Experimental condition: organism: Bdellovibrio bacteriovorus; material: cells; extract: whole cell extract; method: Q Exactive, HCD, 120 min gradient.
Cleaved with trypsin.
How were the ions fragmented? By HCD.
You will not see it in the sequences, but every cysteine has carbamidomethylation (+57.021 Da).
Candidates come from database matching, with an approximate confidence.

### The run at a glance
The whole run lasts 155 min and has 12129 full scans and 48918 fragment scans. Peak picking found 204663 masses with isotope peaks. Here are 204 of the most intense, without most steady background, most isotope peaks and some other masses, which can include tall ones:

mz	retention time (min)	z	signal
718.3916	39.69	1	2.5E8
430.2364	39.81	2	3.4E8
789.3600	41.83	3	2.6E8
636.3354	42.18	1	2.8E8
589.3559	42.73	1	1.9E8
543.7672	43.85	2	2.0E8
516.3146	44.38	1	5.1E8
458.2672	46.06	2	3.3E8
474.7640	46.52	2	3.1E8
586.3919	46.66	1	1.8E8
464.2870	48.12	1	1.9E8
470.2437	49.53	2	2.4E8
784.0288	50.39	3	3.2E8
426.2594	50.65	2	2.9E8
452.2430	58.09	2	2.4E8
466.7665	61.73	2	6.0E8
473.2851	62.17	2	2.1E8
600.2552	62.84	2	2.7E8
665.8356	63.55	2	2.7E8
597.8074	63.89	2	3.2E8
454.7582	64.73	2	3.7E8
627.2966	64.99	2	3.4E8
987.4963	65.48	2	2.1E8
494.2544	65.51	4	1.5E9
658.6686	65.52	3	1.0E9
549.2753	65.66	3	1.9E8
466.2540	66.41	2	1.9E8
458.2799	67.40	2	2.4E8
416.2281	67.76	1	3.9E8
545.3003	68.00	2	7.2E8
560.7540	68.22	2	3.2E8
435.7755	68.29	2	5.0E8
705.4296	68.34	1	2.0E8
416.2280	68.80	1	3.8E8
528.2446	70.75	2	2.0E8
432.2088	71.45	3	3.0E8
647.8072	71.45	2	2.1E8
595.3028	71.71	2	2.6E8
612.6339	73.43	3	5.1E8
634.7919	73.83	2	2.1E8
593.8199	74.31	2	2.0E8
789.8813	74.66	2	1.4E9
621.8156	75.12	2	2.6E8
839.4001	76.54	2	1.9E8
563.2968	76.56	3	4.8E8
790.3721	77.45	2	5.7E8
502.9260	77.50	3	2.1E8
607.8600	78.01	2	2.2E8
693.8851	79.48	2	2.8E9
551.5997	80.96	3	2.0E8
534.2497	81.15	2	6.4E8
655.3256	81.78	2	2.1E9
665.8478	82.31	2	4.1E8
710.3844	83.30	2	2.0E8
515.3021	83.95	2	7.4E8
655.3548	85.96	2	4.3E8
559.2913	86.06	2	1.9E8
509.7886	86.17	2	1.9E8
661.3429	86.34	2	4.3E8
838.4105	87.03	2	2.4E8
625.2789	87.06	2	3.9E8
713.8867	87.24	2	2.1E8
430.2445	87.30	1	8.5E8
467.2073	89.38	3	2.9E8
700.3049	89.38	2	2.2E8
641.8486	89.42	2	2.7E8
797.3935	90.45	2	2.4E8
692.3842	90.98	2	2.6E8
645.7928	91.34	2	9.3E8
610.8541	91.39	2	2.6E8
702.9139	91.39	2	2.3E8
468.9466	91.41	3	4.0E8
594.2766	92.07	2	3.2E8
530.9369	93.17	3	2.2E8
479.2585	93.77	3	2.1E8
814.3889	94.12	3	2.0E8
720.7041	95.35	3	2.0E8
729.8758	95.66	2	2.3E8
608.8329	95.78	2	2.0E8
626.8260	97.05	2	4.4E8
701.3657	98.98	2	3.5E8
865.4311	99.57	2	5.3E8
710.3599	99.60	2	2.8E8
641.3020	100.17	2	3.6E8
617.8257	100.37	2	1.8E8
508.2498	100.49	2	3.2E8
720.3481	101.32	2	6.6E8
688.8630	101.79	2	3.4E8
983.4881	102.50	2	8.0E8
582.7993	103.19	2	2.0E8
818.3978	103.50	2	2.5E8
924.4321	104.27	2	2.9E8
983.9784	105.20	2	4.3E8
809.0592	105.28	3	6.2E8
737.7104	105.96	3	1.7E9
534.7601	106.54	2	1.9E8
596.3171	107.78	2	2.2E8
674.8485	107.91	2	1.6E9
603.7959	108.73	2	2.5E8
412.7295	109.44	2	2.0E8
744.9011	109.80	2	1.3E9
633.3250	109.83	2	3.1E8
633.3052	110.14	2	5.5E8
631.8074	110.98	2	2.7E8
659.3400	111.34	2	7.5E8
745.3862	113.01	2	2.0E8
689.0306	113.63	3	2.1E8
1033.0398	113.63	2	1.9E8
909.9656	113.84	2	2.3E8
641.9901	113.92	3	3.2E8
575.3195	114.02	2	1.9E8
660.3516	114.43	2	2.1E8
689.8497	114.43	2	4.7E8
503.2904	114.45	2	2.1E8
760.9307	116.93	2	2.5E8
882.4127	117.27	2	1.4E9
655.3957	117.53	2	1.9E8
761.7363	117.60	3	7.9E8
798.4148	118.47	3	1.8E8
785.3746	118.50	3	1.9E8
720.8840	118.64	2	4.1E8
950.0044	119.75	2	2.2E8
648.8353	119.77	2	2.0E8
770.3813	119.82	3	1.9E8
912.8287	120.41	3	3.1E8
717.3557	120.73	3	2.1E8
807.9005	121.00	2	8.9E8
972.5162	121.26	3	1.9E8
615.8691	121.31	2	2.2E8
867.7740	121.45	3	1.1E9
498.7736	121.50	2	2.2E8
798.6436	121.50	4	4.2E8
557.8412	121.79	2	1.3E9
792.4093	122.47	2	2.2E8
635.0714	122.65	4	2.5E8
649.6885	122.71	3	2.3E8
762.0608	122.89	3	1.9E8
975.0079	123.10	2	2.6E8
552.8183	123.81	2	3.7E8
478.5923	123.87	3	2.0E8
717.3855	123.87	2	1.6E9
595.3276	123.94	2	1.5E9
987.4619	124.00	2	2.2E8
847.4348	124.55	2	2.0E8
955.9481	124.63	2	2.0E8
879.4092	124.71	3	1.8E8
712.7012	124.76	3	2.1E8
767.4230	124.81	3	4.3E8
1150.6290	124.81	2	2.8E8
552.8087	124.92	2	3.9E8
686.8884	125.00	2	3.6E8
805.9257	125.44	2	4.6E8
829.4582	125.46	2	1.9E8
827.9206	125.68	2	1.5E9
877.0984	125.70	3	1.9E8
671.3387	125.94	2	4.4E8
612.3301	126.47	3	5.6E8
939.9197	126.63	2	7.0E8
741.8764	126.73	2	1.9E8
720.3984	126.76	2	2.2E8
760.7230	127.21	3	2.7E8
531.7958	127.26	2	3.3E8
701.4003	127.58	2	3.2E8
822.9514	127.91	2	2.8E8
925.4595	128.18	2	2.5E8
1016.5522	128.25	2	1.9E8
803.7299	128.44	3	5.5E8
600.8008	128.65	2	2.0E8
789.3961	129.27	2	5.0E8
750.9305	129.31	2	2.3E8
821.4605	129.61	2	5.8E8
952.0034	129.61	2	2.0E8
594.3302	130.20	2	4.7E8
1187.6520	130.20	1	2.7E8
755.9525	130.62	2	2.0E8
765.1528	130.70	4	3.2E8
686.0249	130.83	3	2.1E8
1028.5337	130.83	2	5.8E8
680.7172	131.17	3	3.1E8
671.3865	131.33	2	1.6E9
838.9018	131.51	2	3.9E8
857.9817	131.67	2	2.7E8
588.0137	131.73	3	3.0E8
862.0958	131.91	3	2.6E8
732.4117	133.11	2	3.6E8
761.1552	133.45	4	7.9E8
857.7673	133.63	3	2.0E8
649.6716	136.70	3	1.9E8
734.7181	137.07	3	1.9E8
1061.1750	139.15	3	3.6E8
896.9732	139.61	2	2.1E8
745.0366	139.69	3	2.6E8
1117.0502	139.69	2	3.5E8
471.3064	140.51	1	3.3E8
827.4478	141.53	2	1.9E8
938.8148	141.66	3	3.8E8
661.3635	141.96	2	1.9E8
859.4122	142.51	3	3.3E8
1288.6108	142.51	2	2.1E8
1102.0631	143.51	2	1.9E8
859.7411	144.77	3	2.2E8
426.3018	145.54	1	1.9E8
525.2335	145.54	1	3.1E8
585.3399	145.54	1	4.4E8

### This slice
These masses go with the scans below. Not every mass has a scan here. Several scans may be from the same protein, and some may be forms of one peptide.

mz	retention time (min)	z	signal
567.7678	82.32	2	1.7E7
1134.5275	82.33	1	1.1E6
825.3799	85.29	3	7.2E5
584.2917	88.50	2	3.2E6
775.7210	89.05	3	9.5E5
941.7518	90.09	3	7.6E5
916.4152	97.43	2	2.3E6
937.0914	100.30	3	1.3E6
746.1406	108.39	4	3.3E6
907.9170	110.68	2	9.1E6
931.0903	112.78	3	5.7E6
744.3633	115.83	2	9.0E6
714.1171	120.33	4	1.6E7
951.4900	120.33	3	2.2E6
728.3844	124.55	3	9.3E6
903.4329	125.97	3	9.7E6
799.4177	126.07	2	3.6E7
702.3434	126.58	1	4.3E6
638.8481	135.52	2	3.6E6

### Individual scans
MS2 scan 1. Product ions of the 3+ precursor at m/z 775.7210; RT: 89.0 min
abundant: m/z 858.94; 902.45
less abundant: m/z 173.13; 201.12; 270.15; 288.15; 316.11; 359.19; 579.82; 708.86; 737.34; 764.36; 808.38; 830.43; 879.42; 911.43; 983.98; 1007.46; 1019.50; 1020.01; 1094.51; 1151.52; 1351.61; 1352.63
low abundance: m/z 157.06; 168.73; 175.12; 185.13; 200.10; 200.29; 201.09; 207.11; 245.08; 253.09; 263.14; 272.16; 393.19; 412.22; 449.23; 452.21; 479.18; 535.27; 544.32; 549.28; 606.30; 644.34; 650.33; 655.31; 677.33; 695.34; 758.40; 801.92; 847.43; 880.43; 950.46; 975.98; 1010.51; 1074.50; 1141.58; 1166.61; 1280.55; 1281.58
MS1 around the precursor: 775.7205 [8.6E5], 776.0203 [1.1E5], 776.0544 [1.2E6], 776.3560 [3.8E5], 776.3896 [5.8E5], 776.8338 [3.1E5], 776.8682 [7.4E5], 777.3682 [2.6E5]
Candidate: SSLAYSGGSVEEPLSGVRPNYR (secure, 99%)
Annotated peaks:
y1: 175.12
y4: 549.28
y10++: 579.82
y11++: 644.34
y12++: 708.86
y13++: 758.40
y14++: 801.92
y15++: 830.43
y16++: 858.94
y17++: 902.45
y18++: 983.98
y19++: 1019.50
b3: 288.15
b4: 359.19
b2-H2O: 157.06
b3-H2O: 270.15
b18-NH3++: 880.43
int(LA): 185.13
Another precursor seems to contribute: TVAEGSGAAAMAAAMSR/2 at m/z 776.37, with b2 201.12, b3 272.16, y3 393.19, y5 535.27, y6 606.30, y7 737.34, y8 808.38, y9 879.42, y10 950.46, y12 1094.51, y13 1151.52, y15 1351.61

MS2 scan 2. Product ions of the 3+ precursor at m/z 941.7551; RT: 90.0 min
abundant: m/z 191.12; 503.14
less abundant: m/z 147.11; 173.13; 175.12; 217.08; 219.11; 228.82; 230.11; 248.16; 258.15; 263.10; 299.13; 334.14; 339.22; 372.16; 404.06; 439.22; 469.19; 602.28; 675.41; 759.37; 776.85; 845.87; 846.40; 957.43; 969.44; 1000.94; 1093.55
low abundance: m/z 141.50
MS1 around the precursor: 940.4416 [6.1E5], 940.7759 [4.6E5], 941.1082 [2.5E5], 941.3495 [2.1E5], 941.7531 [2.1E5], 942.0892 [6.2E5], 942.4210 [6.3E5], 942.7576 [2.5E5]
Candidate: AFDTQM(ox)ISSM(ox)QYSHATDSDSINLTK (probable, 90%)
Annotated peaks:
y1: 147.11
y2: 248.16
y6: 675.41
y10: 1093.55
y17++: 957.43
y18++: 1000.94
b2: 219.11
b3: 334.14
b8-CH4SO: 846.40
a2: 191.12

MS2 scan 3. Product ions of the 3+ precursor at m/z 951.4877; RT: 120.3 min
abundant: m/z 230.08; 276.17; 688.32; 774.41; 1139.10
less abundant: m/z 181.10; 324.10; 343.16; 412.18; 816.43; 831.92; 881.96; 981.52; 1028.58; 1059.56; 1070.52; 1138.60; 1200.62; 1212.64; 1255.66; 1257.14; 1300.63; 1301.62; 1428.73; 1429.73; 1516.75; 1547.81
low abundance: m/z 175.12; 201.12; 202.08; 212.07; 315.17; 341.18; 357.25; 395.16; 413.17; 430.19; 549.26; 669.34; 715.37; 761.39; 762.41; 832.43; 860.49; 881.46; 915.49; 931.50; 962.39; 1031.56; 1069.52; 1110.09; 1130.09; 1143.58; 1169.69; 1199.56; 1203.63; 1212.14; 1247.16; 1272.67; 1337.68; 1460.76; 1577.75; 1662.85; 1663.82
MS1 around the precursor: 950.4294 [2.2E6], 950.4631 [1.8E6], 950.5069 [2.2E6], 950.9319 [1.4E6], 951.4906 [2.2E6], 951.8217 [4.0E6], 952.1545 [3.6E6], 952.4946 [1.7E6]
Candidate: DNISFGTGVTVVDPLHGDIVKPAEDTR (secure, 99%)
Annotated peaks:
y1: 175.12
y2: 276.17
y6: 688.32
y7: 816.43
y8: 915.49
y9: 1028.58
y11: 1200.62
y12: 1337.68
y12++: 669.34
y14: 1547.81
y14++: 774.41
y15: 1662.85
y15++: 831.92
y16++: 881.46
y18++: 981.52
y20++: 1059.56
y21++: 1110.09
y22++: 1138.60
y23++: 1212.14
y24++: 1255.66
b2: 230.08
b3: 343.16
b4: 430.19
y22-NH3++: 1130.09
y23-NH3++: 1203.63
b2-H2O: 212.07
b4-H2O: 412.18
b4-NH3: 413.17
a2: 202.08
a3: 315.17
int(IS): 201.12
y16++ iso1: 881.96
y22++ iso1: 1139.10

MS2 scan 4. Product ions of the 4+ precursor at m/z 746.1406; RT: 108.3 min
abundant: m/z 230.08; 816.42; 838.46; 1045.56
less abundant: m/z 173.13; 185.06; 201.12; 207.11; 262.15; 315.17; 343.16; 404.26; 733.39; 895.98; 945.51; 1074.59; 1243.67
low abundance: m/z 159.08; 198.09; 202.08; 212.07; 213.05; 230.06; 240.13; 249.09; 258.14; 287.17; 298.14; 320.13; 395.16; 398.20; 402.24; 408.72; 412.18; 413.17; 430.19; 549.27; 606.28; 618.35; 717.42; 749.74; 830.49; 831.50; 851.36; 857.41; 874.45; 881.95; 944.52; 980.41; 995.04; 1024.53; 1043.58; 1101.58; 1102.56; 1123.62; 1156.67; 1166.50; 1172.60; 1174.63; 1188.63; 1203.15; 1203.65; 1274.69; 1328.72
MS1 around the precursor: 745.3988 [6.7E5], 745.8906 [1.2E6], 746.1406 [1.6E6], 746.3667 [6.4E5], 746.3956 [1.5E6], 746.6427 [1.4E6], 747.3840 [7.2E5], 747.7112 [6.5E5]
Candidate: DNISFGTGVTVVDPLHGDIVKPAEDTRK as its M+1 isotope (secure, 99%)
Annotated peaks:
y3: 404.26
y7: 816.42
y7++: 408.72
y8: 944.52
y9: 1043.58
y10: 1156.67
y12: 1328.72
y13++: 733.39
y15++: 838.46
y16++: 895.98
y17++: 945.51
y18++: 995.04
y19++: 1045.56
y21++: 1123.62
b2: 230.08
b3: 343.16
b4: 430.19
b2-H2O: 212.07
b2-NH3: 213.05
b4-H2O: 412.18
b4-NH3: 413.17
b12-H2O: 1172.60
a2: 202.08
a3: 315.17
int(GT): 159.08
int(IS-CO): 173.13
int(IS): 201.12
int(TGV-H2O): 240.13
int(TGV): 258.14
int(PAE): 298.14

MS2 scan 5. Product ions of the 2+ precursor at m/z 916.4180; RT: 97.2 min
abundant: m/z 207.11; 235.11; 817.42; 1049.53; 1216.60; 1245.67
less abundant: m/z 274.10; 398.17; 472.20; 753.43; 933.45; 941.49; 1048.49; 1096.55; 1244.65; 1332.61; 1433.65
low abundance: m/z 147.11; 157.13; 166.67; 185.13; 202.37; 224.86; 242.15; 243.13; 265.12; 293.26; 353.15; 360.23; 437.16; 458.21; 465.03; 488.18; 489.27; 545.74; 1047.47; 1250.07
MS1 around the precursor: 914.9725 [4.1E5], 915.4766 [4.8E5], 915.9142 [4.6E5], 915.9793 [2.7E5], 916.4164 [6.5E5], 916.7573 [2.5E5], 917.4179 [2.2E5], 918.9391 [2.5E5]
Candidate: SFYTGDLDDPNM(ox)VAAAK as its M+1 isotope (probable, 90%)
Annotated peaks:
y1: 147.11
y4: 360.23
y8: 817.42
y10: 1047.47
y13: 1332.61
y14: 1433.65
b2: 235.11
b3: 398.17
y8-CH4SO: 753.43
y9-NH3++: 458.21
a2: 207.11
int(TGD): 274.10

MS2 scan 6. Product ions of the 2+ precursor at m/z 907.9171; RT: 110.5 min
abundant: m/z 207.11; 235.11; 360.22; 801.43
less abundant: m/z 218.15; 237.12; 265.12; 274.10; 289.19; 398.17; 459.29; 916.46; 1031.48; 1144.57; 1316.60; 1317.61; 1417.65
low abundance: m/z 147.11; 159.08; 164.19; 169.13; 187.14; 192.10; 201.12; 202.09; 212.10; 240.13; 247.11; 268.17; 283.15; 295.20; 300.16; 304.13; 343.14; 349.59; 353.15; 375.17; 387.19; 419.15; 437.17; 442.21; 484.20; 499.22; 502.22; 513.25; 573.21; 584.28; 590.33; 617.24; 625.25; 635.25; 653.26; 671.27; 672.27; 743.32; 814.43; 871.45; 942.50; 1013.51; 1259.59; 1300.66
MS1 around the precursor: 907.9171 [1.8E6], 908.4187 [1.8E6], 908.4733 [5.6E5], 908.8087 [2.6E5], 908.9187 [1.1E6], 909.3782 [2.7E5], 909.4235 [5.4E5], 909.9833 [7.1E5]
Candidate: SFYTGDLDDPNMVAAAK (secure, 99%)
Annotated peaks:
y1: 147.11
y2: 218.15
y3: 289.19
y4: 360.22
y5: 459.29
y6: 590.33
y8: 801.43
y9: 916.46
y10: 1031.48
y11: 1144.57
y12: 1259.59
y13: 1316.60
y14: 1417.65
b2: 235.11
b3: 398.17
b4: 499.22
b6: 671.27
y2-NH3: 201.12
b6-H2O: 653.26
a2: 207.11
int(TG): 159.08
int(PN): 212.10
int(YT-CO): 237.12
int(YT-H2O): 247.11
int(YT): 265.12
int(TGD): 274.10
int(PNM): 343.14
int(TGDL): 387.19
int(YTGD): 437.17
int(PNMV): 442.21
int(PNMVA): 513.25
y13 iso1: 1317.61

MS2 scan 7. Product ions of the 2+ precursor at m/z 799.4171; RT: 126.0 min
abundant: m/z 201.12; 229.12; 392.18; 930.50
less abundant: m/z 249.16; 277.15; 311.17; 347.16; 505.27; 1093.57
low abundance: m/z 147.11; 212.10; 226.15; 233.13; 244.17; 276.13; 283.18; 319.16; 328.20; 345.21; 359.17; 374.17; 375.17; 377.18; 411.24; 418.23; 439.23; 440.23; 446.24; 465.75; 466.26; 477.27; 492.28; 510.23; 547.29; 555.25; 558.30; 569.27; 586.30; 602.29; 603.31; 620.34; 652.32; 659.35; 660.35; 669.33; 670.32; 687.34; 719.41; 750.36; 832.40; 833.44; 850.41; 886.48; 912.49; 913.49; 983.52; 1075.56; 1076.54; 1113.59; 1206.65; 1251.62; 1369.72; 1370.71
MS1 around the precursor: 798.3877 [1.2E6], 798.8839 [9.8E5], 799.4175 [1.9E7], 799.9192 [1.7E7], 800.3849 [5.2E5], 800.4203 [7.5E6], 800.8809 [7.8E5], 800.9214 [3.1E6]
Candidate: DIYLYPNVQFTPK (secure, 99%)
Annotated peaks:
y1: 147.11
y2: 244.17
y3: 345.21
y4: 492.28
y5: 620.34
y6: 719.41
y8: 930.50
y8++: 465.75
y9: 1093.57
y9++: 547.29
y10: 1206.65
y11: 1369.72
b2: 229.12
b3: 392.18
b4: 505.27
y2-H2O: 226.15
y5-NH3: 603.31
y8-H2O: 912.49
y9-H2O: 1075.56
y9-NH3: 1076.54
b3-H2O: 374.17
a2: 201.12
a4: 477.27
int(PN): 212.10
int(IY-CO): 249.16
int(QF): 276.13
int(IY): 277.15
int(PNV): 311.17
int(QFT-H2O): 359.17
int(YPN): 375.17
int(QFT): 377.18
int(PNVQ): 439.23
int(PNVQF): 586.30
int(PNVQFT): 687.34

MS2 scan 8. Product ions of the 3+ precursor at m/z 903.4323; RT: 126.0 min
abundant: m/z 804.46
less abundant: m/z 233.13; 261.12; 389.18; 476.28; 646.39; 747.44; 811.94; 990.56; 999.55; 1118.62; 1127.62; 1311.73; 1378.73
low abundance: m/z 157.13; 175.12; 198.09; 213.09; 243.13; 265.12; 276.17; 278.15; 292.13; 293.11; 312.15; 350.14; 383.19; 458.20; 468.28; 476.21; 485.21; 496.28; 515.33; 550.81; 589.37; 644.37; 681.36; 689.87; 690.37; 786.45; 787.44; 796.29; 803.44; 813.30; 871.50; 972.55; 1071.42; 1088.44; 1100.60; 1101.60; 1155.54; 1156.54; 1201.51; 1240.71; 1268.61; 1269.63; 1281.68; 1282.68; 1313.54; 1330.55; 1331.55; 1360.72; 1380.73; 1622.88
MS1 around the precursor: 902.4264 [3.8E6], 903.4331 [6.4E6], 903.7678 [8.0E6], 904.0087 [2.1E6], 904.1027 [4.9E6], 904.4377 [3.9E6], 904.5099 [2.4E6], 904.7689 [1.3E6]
Candidate: YEGYADNFQLEPYQSVGTGISITR (secure, 99%)
Annotated peaks:
y1: 175.12
y2: 276.17
y4: 476.28
y5: 589.37
y6: 646.39
y7: 747.44
y8: 804.46
y10: 990.56
y11: 1118.62
y12: 1281.68
y13: 1378.73
y13++: 689.87
b2: 293.11
b3: 350.14
b7: 813.30
b9: 1088.44
b10: 1201.51
b11: 1330.55
y8-H2O: 786.45
y10-H2O: 972.55
y11-H2O: 1100.60
y11-NH3: 1101.60
y11-H2O++: 550.81
y13-H2O: 1360.72
y13-NH3++: 681.36
b11-NH3: 1313.54
a2: 265.12
int(PY-CO): 233.13
int(LE): 243.13
int(PY): 261.12
int(YQ): 292.13
int(PYQ): 389.18
int(PYQS): 476.21
y13++ iso1: 690.37
y12 iso1: 1282.68
b11 iso1: 1331.55
Another precursor seems to contribute: AIPDVALQQNIEGLVAR/2 at m/z 904.01, with b5 496.28, y5 515.33, y6 644.37, y8 871.50, y10 1127.62, y11 1240.71, y12 1311.73, y15 1622.88

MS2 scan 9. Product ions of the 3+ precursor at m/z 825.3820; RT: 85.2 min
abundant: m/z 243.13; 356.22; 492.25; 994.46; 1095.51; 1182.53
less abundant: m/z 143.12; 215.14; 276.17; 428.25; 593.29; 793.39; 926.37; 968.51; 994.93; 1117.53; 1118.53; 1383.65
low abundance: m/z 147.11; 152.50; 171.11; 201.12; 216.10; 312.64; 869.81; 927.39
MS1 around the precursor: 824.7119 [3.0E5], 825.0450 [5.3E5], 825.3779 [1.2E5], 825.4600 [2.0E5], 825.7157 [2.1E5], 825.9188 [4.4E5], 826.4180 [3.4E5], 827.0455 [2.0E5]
Candidate: no peptide assigned

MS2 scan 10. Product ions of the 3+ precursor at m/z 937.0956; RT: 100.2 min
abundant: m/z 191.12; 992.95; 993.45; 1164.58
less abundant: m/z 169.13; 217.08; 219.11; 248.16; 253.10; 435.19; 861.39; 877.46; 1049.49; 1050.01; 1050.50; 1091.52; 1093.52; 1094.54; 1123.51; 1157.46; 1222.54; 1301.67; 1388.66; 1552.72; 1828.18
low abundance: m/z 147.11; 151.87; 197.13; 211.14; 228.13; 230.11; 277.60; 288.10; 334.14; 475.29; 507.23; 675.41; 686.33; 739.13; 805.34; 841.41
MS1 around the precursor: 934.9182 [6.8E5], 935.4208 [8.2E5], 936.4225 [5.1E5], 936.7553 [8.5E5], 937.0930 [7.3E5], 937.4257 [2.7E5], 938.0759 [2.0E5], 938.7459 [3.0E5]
Candidate: AFDTQM(ox)ISSMQYSHATDSDSINLTK as its M+2 isotope (probable, 90%)
Annotated peaks:
y1: 147.11
y2: 248.16
y4: 475.29
y6: 675.41
y8: 877.46
y10: 1093.52
y11: 1164.58
y13: 1388.66
y18++: 992.95
y19++: 1049.49
b2: 219.11
b3: 334.14
b4: 435.19
y13-NH3++: 686.33
a2: 191.12
int(DT): 217.08
int(IN): 228.13
y18++ iso1: 993.45

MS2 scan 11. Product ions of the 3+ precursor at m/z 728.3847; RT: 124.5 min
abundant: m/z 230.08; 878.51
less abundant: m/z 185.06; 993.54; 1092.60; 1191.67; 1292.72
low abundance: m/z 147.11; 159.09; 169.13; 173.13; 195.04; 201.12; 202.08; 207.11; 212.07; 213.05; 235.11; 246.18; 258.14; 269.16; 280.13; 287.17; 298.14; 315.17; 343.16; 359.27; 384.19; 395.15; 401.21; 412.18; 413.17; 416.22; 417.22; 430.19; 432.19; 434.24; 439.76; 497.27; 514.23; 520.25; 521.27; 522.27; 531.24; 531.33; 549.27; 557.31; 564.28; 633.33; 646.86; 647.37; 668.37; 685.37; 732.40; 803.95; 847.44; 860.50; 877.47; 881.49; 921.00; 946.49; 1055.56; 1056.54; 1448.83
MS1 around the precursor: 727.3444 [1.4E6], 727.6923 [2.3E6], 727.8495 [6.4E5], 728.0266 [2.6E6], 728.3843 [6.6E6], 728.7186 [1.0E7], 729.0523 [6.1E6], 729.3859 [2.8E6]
Relative to scan 3, this peptide measures about 669.31 Da lighter. Shared peaks include that scan's b2, b3 and b4. Moved by the same mass, divided by the ion's charge: scan 3's y8 to 246.18 (y2 here), y9 to 359.27 (y3 here), y12 to 668.37 (y6 here), y14 to 878.51 (y8 here), y14++ to 439.76 (y8++ here).
Candidate: DNISFGTGVTVVDPLHGDIVK (secure, 99%)
Annotated peaks:
y1: 147.11
y2: 246.18
y3: 359.27
y6: 668.37
y8: 878.51
y8++: 439.76
y9: 993.54
y9++: 497.27
y10: 1092.60
y11: 1191.67
y12: 1292.72
y12++: 646.86
y17++: 877.47
y18++: 921.00
b2: 230.08
b3: 343.16
b4: 430.19
y8-H2O: 860.50
b2-H2O: 212.07
b2-NH3: 213.05
b4-H2O: 412.18
b4-NH3: 413.17
a2: 202.08
a3: 315.17
int(IS-CO): 173.13
int(IS): 201.12
int(SF-CO): 207.11
int(SF): 235.11
int(TGV): 258.14
int(PLHGD): 520.25
int(PLHGDI): 633.33
y12++ iso1: 647.37

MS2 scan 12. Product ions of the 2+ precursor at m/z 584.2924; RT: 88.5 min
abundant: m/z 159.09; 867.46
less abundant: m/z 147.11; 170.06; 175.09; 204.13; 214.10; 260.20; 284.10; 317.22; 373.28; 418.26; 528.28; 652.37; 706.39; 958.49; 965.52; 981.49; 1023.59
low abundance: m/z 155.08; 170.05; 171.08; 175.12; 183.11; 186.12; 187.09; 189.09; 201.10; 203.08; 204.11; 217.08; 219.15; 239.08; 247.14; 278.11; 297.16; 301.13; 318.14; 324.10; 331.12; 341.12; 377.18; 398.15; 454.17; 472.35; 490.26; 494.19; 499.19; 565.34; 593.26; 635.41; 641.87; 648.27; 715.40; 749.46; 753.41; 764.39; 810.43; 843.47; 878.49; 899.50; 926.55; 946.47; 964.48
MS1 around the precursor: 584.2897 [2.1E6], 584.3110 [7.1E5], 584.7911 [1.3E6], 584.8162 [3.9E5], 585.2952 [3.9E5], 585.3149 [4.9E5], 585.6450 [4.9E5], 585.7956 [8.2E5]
Candidate: WNGGTSFTLGK (secure, 99%)
Annotated peaks:
y1: 147.11
y2: 204.13
y3: 317.22
y4: 418.26
y5: 565.34
y6: 652.37
y7: 753.41
y8: 810.43
y9: 867.46
y10: 981.49
b2: 301.13
y2-H2O: 186.12
y10-NH3: 964.48
b2-NH3: 284.10
b3-NH3: 341.12
b4-NH3: 398.15
b5-NH3: 499.19
int(TS-H2O): 171.08
int(TS): 189.09
imm(W): 159.09
Another precursor seems to contribute: AMSENYVLLK/2 at m/z 584.31, with b2 203.08, y2 260.20, y3 373.28, y5 635.41, y6 749.46, y7 878.49, y8 965.52

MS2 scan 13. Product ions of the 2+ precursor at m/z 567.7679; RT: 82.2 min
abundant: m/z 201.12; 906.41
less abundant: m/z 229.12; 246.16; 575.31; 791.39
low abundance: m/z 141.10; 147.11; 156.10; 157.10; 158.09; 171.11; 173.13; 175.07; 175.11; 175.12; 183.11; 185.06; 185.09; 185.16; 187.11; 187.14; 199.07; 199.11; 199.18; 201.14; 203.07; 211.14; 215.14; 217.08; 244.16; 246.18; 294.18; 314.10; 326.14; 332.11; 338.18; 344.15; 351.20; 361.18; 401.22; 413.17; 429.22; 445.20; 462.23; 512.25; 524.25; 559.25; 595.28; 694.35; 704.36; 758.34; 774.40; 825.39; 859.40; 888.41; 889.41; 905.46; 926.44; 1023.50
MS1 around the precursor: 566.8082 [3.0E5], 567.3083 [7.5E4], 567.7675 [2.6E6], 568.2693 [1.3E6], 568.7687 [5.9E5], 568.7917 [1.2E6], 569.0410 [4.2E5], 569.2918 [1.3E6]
Candidate: DIDSEITDAR (secure, 99%)
Annotated peaks:
y1: 175.12
y2: 246.16
y3: 361.18
y4: 462.23
y5: 575.31
y6: 704.36
y7: 791.39
y8: 906.41
b2: 229.12
b3: 344.15
y1-NH3: 158.09
y4-NH3: 445.20
y8-H2O: 888.41
b3-H2O: 326.14
b4-H2O: 413.17
a2: 201.12
precursor-NH3++: 559.25
int(DS-CO): 175.07
int(DS-H2O): 185.06
int(IT-CO): 187.14
int(SE-H2O): 199.07
int(DS): 203.07
int(IT): 215.14
int(SE): 217.08
int(DSE-H2O): 314.10
int(DSE): 332.11
y8-H2O iso1: 889.41

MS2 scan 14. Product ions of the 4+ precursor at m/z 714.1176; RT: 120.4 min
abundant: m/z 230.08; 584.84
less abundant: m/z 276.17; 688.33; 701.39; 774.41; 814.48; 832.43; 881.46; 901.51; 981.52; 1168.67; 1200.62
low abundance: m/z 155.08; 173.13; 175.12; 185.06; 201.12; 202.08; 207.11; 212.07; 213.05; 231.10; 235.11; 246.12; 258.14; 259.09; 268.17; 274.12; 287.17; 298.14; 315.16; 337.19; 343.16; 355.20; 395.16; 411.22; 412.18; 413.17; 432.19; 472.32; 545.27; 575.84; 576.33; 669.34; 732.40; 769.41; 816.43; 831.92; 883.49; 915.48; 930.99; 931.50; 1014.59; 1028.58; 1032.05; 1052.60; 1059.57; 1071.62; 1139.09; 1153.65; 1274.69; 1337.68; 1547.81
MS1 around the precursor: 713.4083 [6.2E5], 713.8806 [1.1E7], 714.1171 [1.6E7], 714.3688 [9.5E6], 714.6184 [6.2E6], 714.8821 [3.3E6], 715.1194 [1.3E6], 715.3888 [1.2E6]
Candidate: DNISFGTGVTVVDPLHGDIVKPAEDTR as its M+1 isotope (secure, 99%)
Annotated peaks:
y1: 175.12
y2: 276.17
y6: 688.33
y7: 816.43
y8: 915.48
y9: 1028.58
y11: 1200.62
y12: 1337.68
y12++: 669.34
y14: 1547.81
y14++: 774.41
y15++: 831.92
y16++: 881.46
y17++: 930.99
y18++: 981.52
y20++: 1059.57
b2: 230.08
b3: 343.16
b2-H2O: 212.07
b2-NH3: 213.05
b4-H2O: 412.18
b4-NH3: 413.17
a2: 202.08
a3: 315.16
int(IS-CO): 173.13
int(IS): 201.12
int(SF-CO): 207.11
int(SF): 235.11
int(TGV): 258.14
int(PAE): 298.14
int(VVDP): 411.22
y15++ iso1: 832.43
y17++ iso1: 931.50

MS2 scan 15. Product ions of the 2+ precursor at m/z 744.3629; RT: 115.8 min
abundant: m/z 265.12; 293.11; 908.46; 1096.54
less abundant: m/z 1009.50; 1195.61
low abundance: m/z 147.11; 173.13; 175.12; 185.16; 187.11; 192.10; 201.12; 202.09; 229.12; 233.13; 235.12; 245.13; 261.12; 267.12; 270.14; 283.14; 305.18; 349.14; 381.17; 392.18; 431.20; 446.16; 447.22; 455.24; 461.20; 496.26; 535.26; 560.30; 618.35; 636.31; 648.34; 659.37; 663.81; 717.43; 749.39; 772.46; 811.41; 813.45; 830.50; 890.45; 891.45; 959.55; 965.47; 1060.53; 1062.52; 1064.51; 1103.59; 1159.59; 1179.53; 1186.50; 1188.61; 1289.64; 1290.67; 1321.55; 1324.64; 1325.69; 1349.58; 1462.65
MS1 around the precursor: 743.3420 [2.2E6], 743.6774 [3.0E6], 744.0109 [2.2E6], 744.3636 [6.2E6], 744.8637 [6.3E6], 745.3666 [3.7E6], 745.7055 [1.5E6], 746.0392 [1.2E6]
Candidate: YEVSTPYLSWSR (secure, 99%)
Annotated peaks:
y1: 175.12
y4: 535.26
y5: 648.34
y6: 811.41
y7: 908.46
y8: 1009.50
y9: 1096.54
y10: 1195.61
y11: 1324.64
b2: 293.11
b3: 392.18
y2-NH3: 245.13
y7-H2O: 890.45
y8-H2O++: 496.26
b4-H2O: 461.20
a2: 265.12
int(LS-CO): 173.13
int(VS): 187.11
int(LS): 201.12
int(EV): 229.12
int(PY-CO): 233.13
int(PY): 261.12

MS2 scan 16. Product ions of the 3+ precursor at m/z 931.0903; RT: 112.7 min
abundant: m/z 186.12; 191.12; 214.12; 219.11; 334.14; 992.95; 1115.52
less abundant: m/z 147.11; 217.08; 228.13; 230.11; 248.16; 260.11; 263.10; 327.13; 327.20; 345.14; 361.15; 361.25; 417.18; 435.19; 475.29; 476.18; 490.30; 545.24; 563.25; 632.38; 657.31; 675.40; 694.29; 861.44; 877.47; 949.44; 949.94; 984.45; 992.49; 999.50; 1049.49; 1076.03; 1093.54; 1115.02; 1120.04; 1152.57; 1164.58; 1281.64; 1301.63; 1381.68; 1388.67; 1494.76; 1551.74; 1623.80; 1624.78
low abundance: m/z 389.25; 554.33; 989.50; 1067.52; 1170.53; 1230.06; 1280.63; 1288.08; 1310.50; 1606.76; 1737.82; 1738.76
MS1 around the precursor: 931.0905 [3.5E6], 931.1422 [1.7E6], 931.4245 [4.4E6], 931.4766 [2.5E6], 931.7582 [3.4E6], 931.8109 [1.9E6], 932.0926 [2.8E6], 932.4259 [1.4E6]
Relative to scan 2, this peptide measures about 31.99 Da lighter. The peaks in common include scan 2's b2, b3, y1, y2, y6 and y10.
Candidate: AFDTQMISSMQYSHATDSDSINLTK (secure, 99%)
Annotated peaks:
y1: 147.11
y2: 248.16
y3: 361.25
y4: 475.29
y6: 675.40
y8: 877.47
y9: 992.49
y10: 1093.54
y11: 1164.58
y12: 1301.63
y13: 1388.67
y14: 1551.74
y17++: 949.44
y18++: 992.95
y19++: 1049.49
y20++: 1115.02
b2: 219.11
b3: 334.14
b4: 435.19
b5: 563.25
b6: 694.29
y18-NH3++: 984.45
y21-NH3++: 1170.53
b4-H2O: 417.18
b5-H2O: 545.24
a2: 191.12
int(DT): 217.08
int(IN): 228.13
int(TQ): 230.11
int(QM): 260.11
int(FD): 263.10
int(DTQ-H2O): 327.13
int(DTQ): 345.14
int(TQM): 361.15
int(DTQM): 476.18
y17++ iso1: 949.94
y20++ iso1: 1115.52

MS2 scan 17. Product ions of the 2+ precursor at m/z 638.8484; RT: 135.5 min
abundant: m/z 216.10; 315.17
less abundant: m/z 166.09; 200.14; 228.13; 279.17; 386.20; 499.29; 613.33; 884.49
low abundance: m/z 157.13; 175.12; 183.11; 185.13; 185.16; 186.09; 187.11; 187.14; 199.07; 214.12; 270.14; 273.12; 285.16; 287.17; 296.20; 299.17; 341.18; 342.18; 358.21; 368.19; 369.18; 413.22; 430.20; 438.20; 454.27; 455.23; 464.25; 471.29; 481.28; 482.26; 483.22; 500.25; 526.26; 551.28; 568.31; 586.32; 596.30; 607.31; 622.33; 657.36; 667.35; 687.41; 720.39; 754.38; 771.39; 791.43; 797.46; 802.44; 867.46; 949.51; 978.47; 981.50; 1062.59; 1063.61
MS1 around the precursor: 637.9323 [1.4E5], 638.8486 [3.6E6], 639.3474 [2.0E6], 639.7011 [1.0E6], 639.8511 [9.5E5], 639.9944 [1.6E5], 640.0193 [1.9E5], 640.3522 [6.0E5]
Candidate: TNVALSANLNLF (secure, 99%)
Annotated peaks:
y1: 166.09
y2: 279.17
b2: 216.10
b3: 315.17
b4: 386.20
b5: 499.29
b6: 586.32
b7: 657.36
b8: 771.39
b9: 884.49
b2-NH3: 199.07
b4-H2O: 368.19
b4-NH3: 369.18
b5-H2O: 481.28
b5-NH3: 482.26
b6-H2O: 568.31
b9-NH3: 867.46
b10-NH3: 981.50
a3: 287.17
a4: 358.21
a5: 471.29
int(AL-CO): 157.13
int(AL): 185.13
int(AN): 186.09
int(NL-CO): 200.14
int(NV): 214.12
int(NL): 228.13
int(SAN): 273.12
int(NVA): 285.16
int(ANL): 299.17
int(NLN): 342.18
int(ANLN): 413.22
Another precursor seems to contribute: IVVDTNVILFDSQAILR/3 at m/z 639.37, with y1 175.12, y6 687.41, y7 802.44, y8 949.51, y9 1062.59

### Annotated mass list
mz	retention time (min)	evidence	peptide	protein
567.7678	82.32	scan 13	DIDSEITDAR	Uncharacterized protein (Q6MIZ4)
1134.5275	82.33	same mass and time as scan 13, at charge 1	DIDSEITDAR	Uncharacterized protein (Q6MIZ4)
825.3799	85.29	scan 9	unassigned	-
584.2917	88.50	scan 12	WNGGTSFTLGK	Uncharacterized protein (Q6MIZ4)
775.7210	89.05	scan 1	SSLAYSGGSVEEPLSGVRPNYR	Uncharacterized protein (Q6MIZ4)
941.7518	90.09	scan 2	AFDTQM(ox)ISSM(ox)QYSHATDSDSINLTK	Uncharacterized protein (Q6MIZ4)
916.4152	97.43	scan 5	SFYTGDLDDPNM(ox)VAAAK as its M+1 isotope	Uncharacterized protein (Q6MIZ4)
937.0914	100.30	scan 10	AFDTQM(ox)ISSMQYSHATDSDSINLTK as its M+2 isotope	Uncharacterized protein (Q6MIZ4)
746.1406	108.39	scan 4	DNISFGTGVTVVDPLHGDIVKPAEDTRK as its M+1 isotope	Uncharacterized protein (Q6MIZ4)
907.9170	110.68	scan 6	SFYTGDLDDPNMVAAAK	Uncharacterized protein (Q6MIZ4)
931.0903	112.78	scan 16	AFDTQMISSMQYSHATDSDSINLTK	Uncharacterized protein (Q6MIZ4)
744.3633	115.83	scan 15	YEVSTPYLSWSR	Uncharacterized protein (Q6MIZ4)
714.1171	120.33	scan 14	DNISFGTGVTVVDPLHGDIVKPAEDTR as its M+1 isotope	Uncharacterized protein (Q6MIZ4)
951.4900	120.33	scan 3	DNISFGTGVTVVDPLHGDIVKPAEDTR	Uncharacterized protein (Q6MIZ4)
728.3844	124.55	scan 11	DNISFGTGVTVVDPLHGDIVK	Uncharacterized protein (Q6MIZ4)
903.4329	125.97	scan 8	YEGYADNFQLEPYQSVGTGISITR	Uncharacterized protein (Q6MIZ4)
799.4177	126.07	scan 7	DIYLYPNVQFTPK	Uncharacterized protein (Q6MIZ4)
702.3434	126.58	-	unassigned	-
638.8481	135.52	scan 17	TNVALSANLNLF	Uncharacterized protein (Q6MIZ4)

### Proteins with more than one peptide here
- Scans 1, 2, 3, 4, 5, 6, 7, 8, 10, 11, 12, 13, 14, 15, 16 and 17: 12 peptides of Uncharacterized protein (Bd3000, Q6MIZ4). These scans cover residues 52-61, 76-97, 122-149, 158-169, 173-197, 217-244, 283-319 and 326-337 of its 337 residues.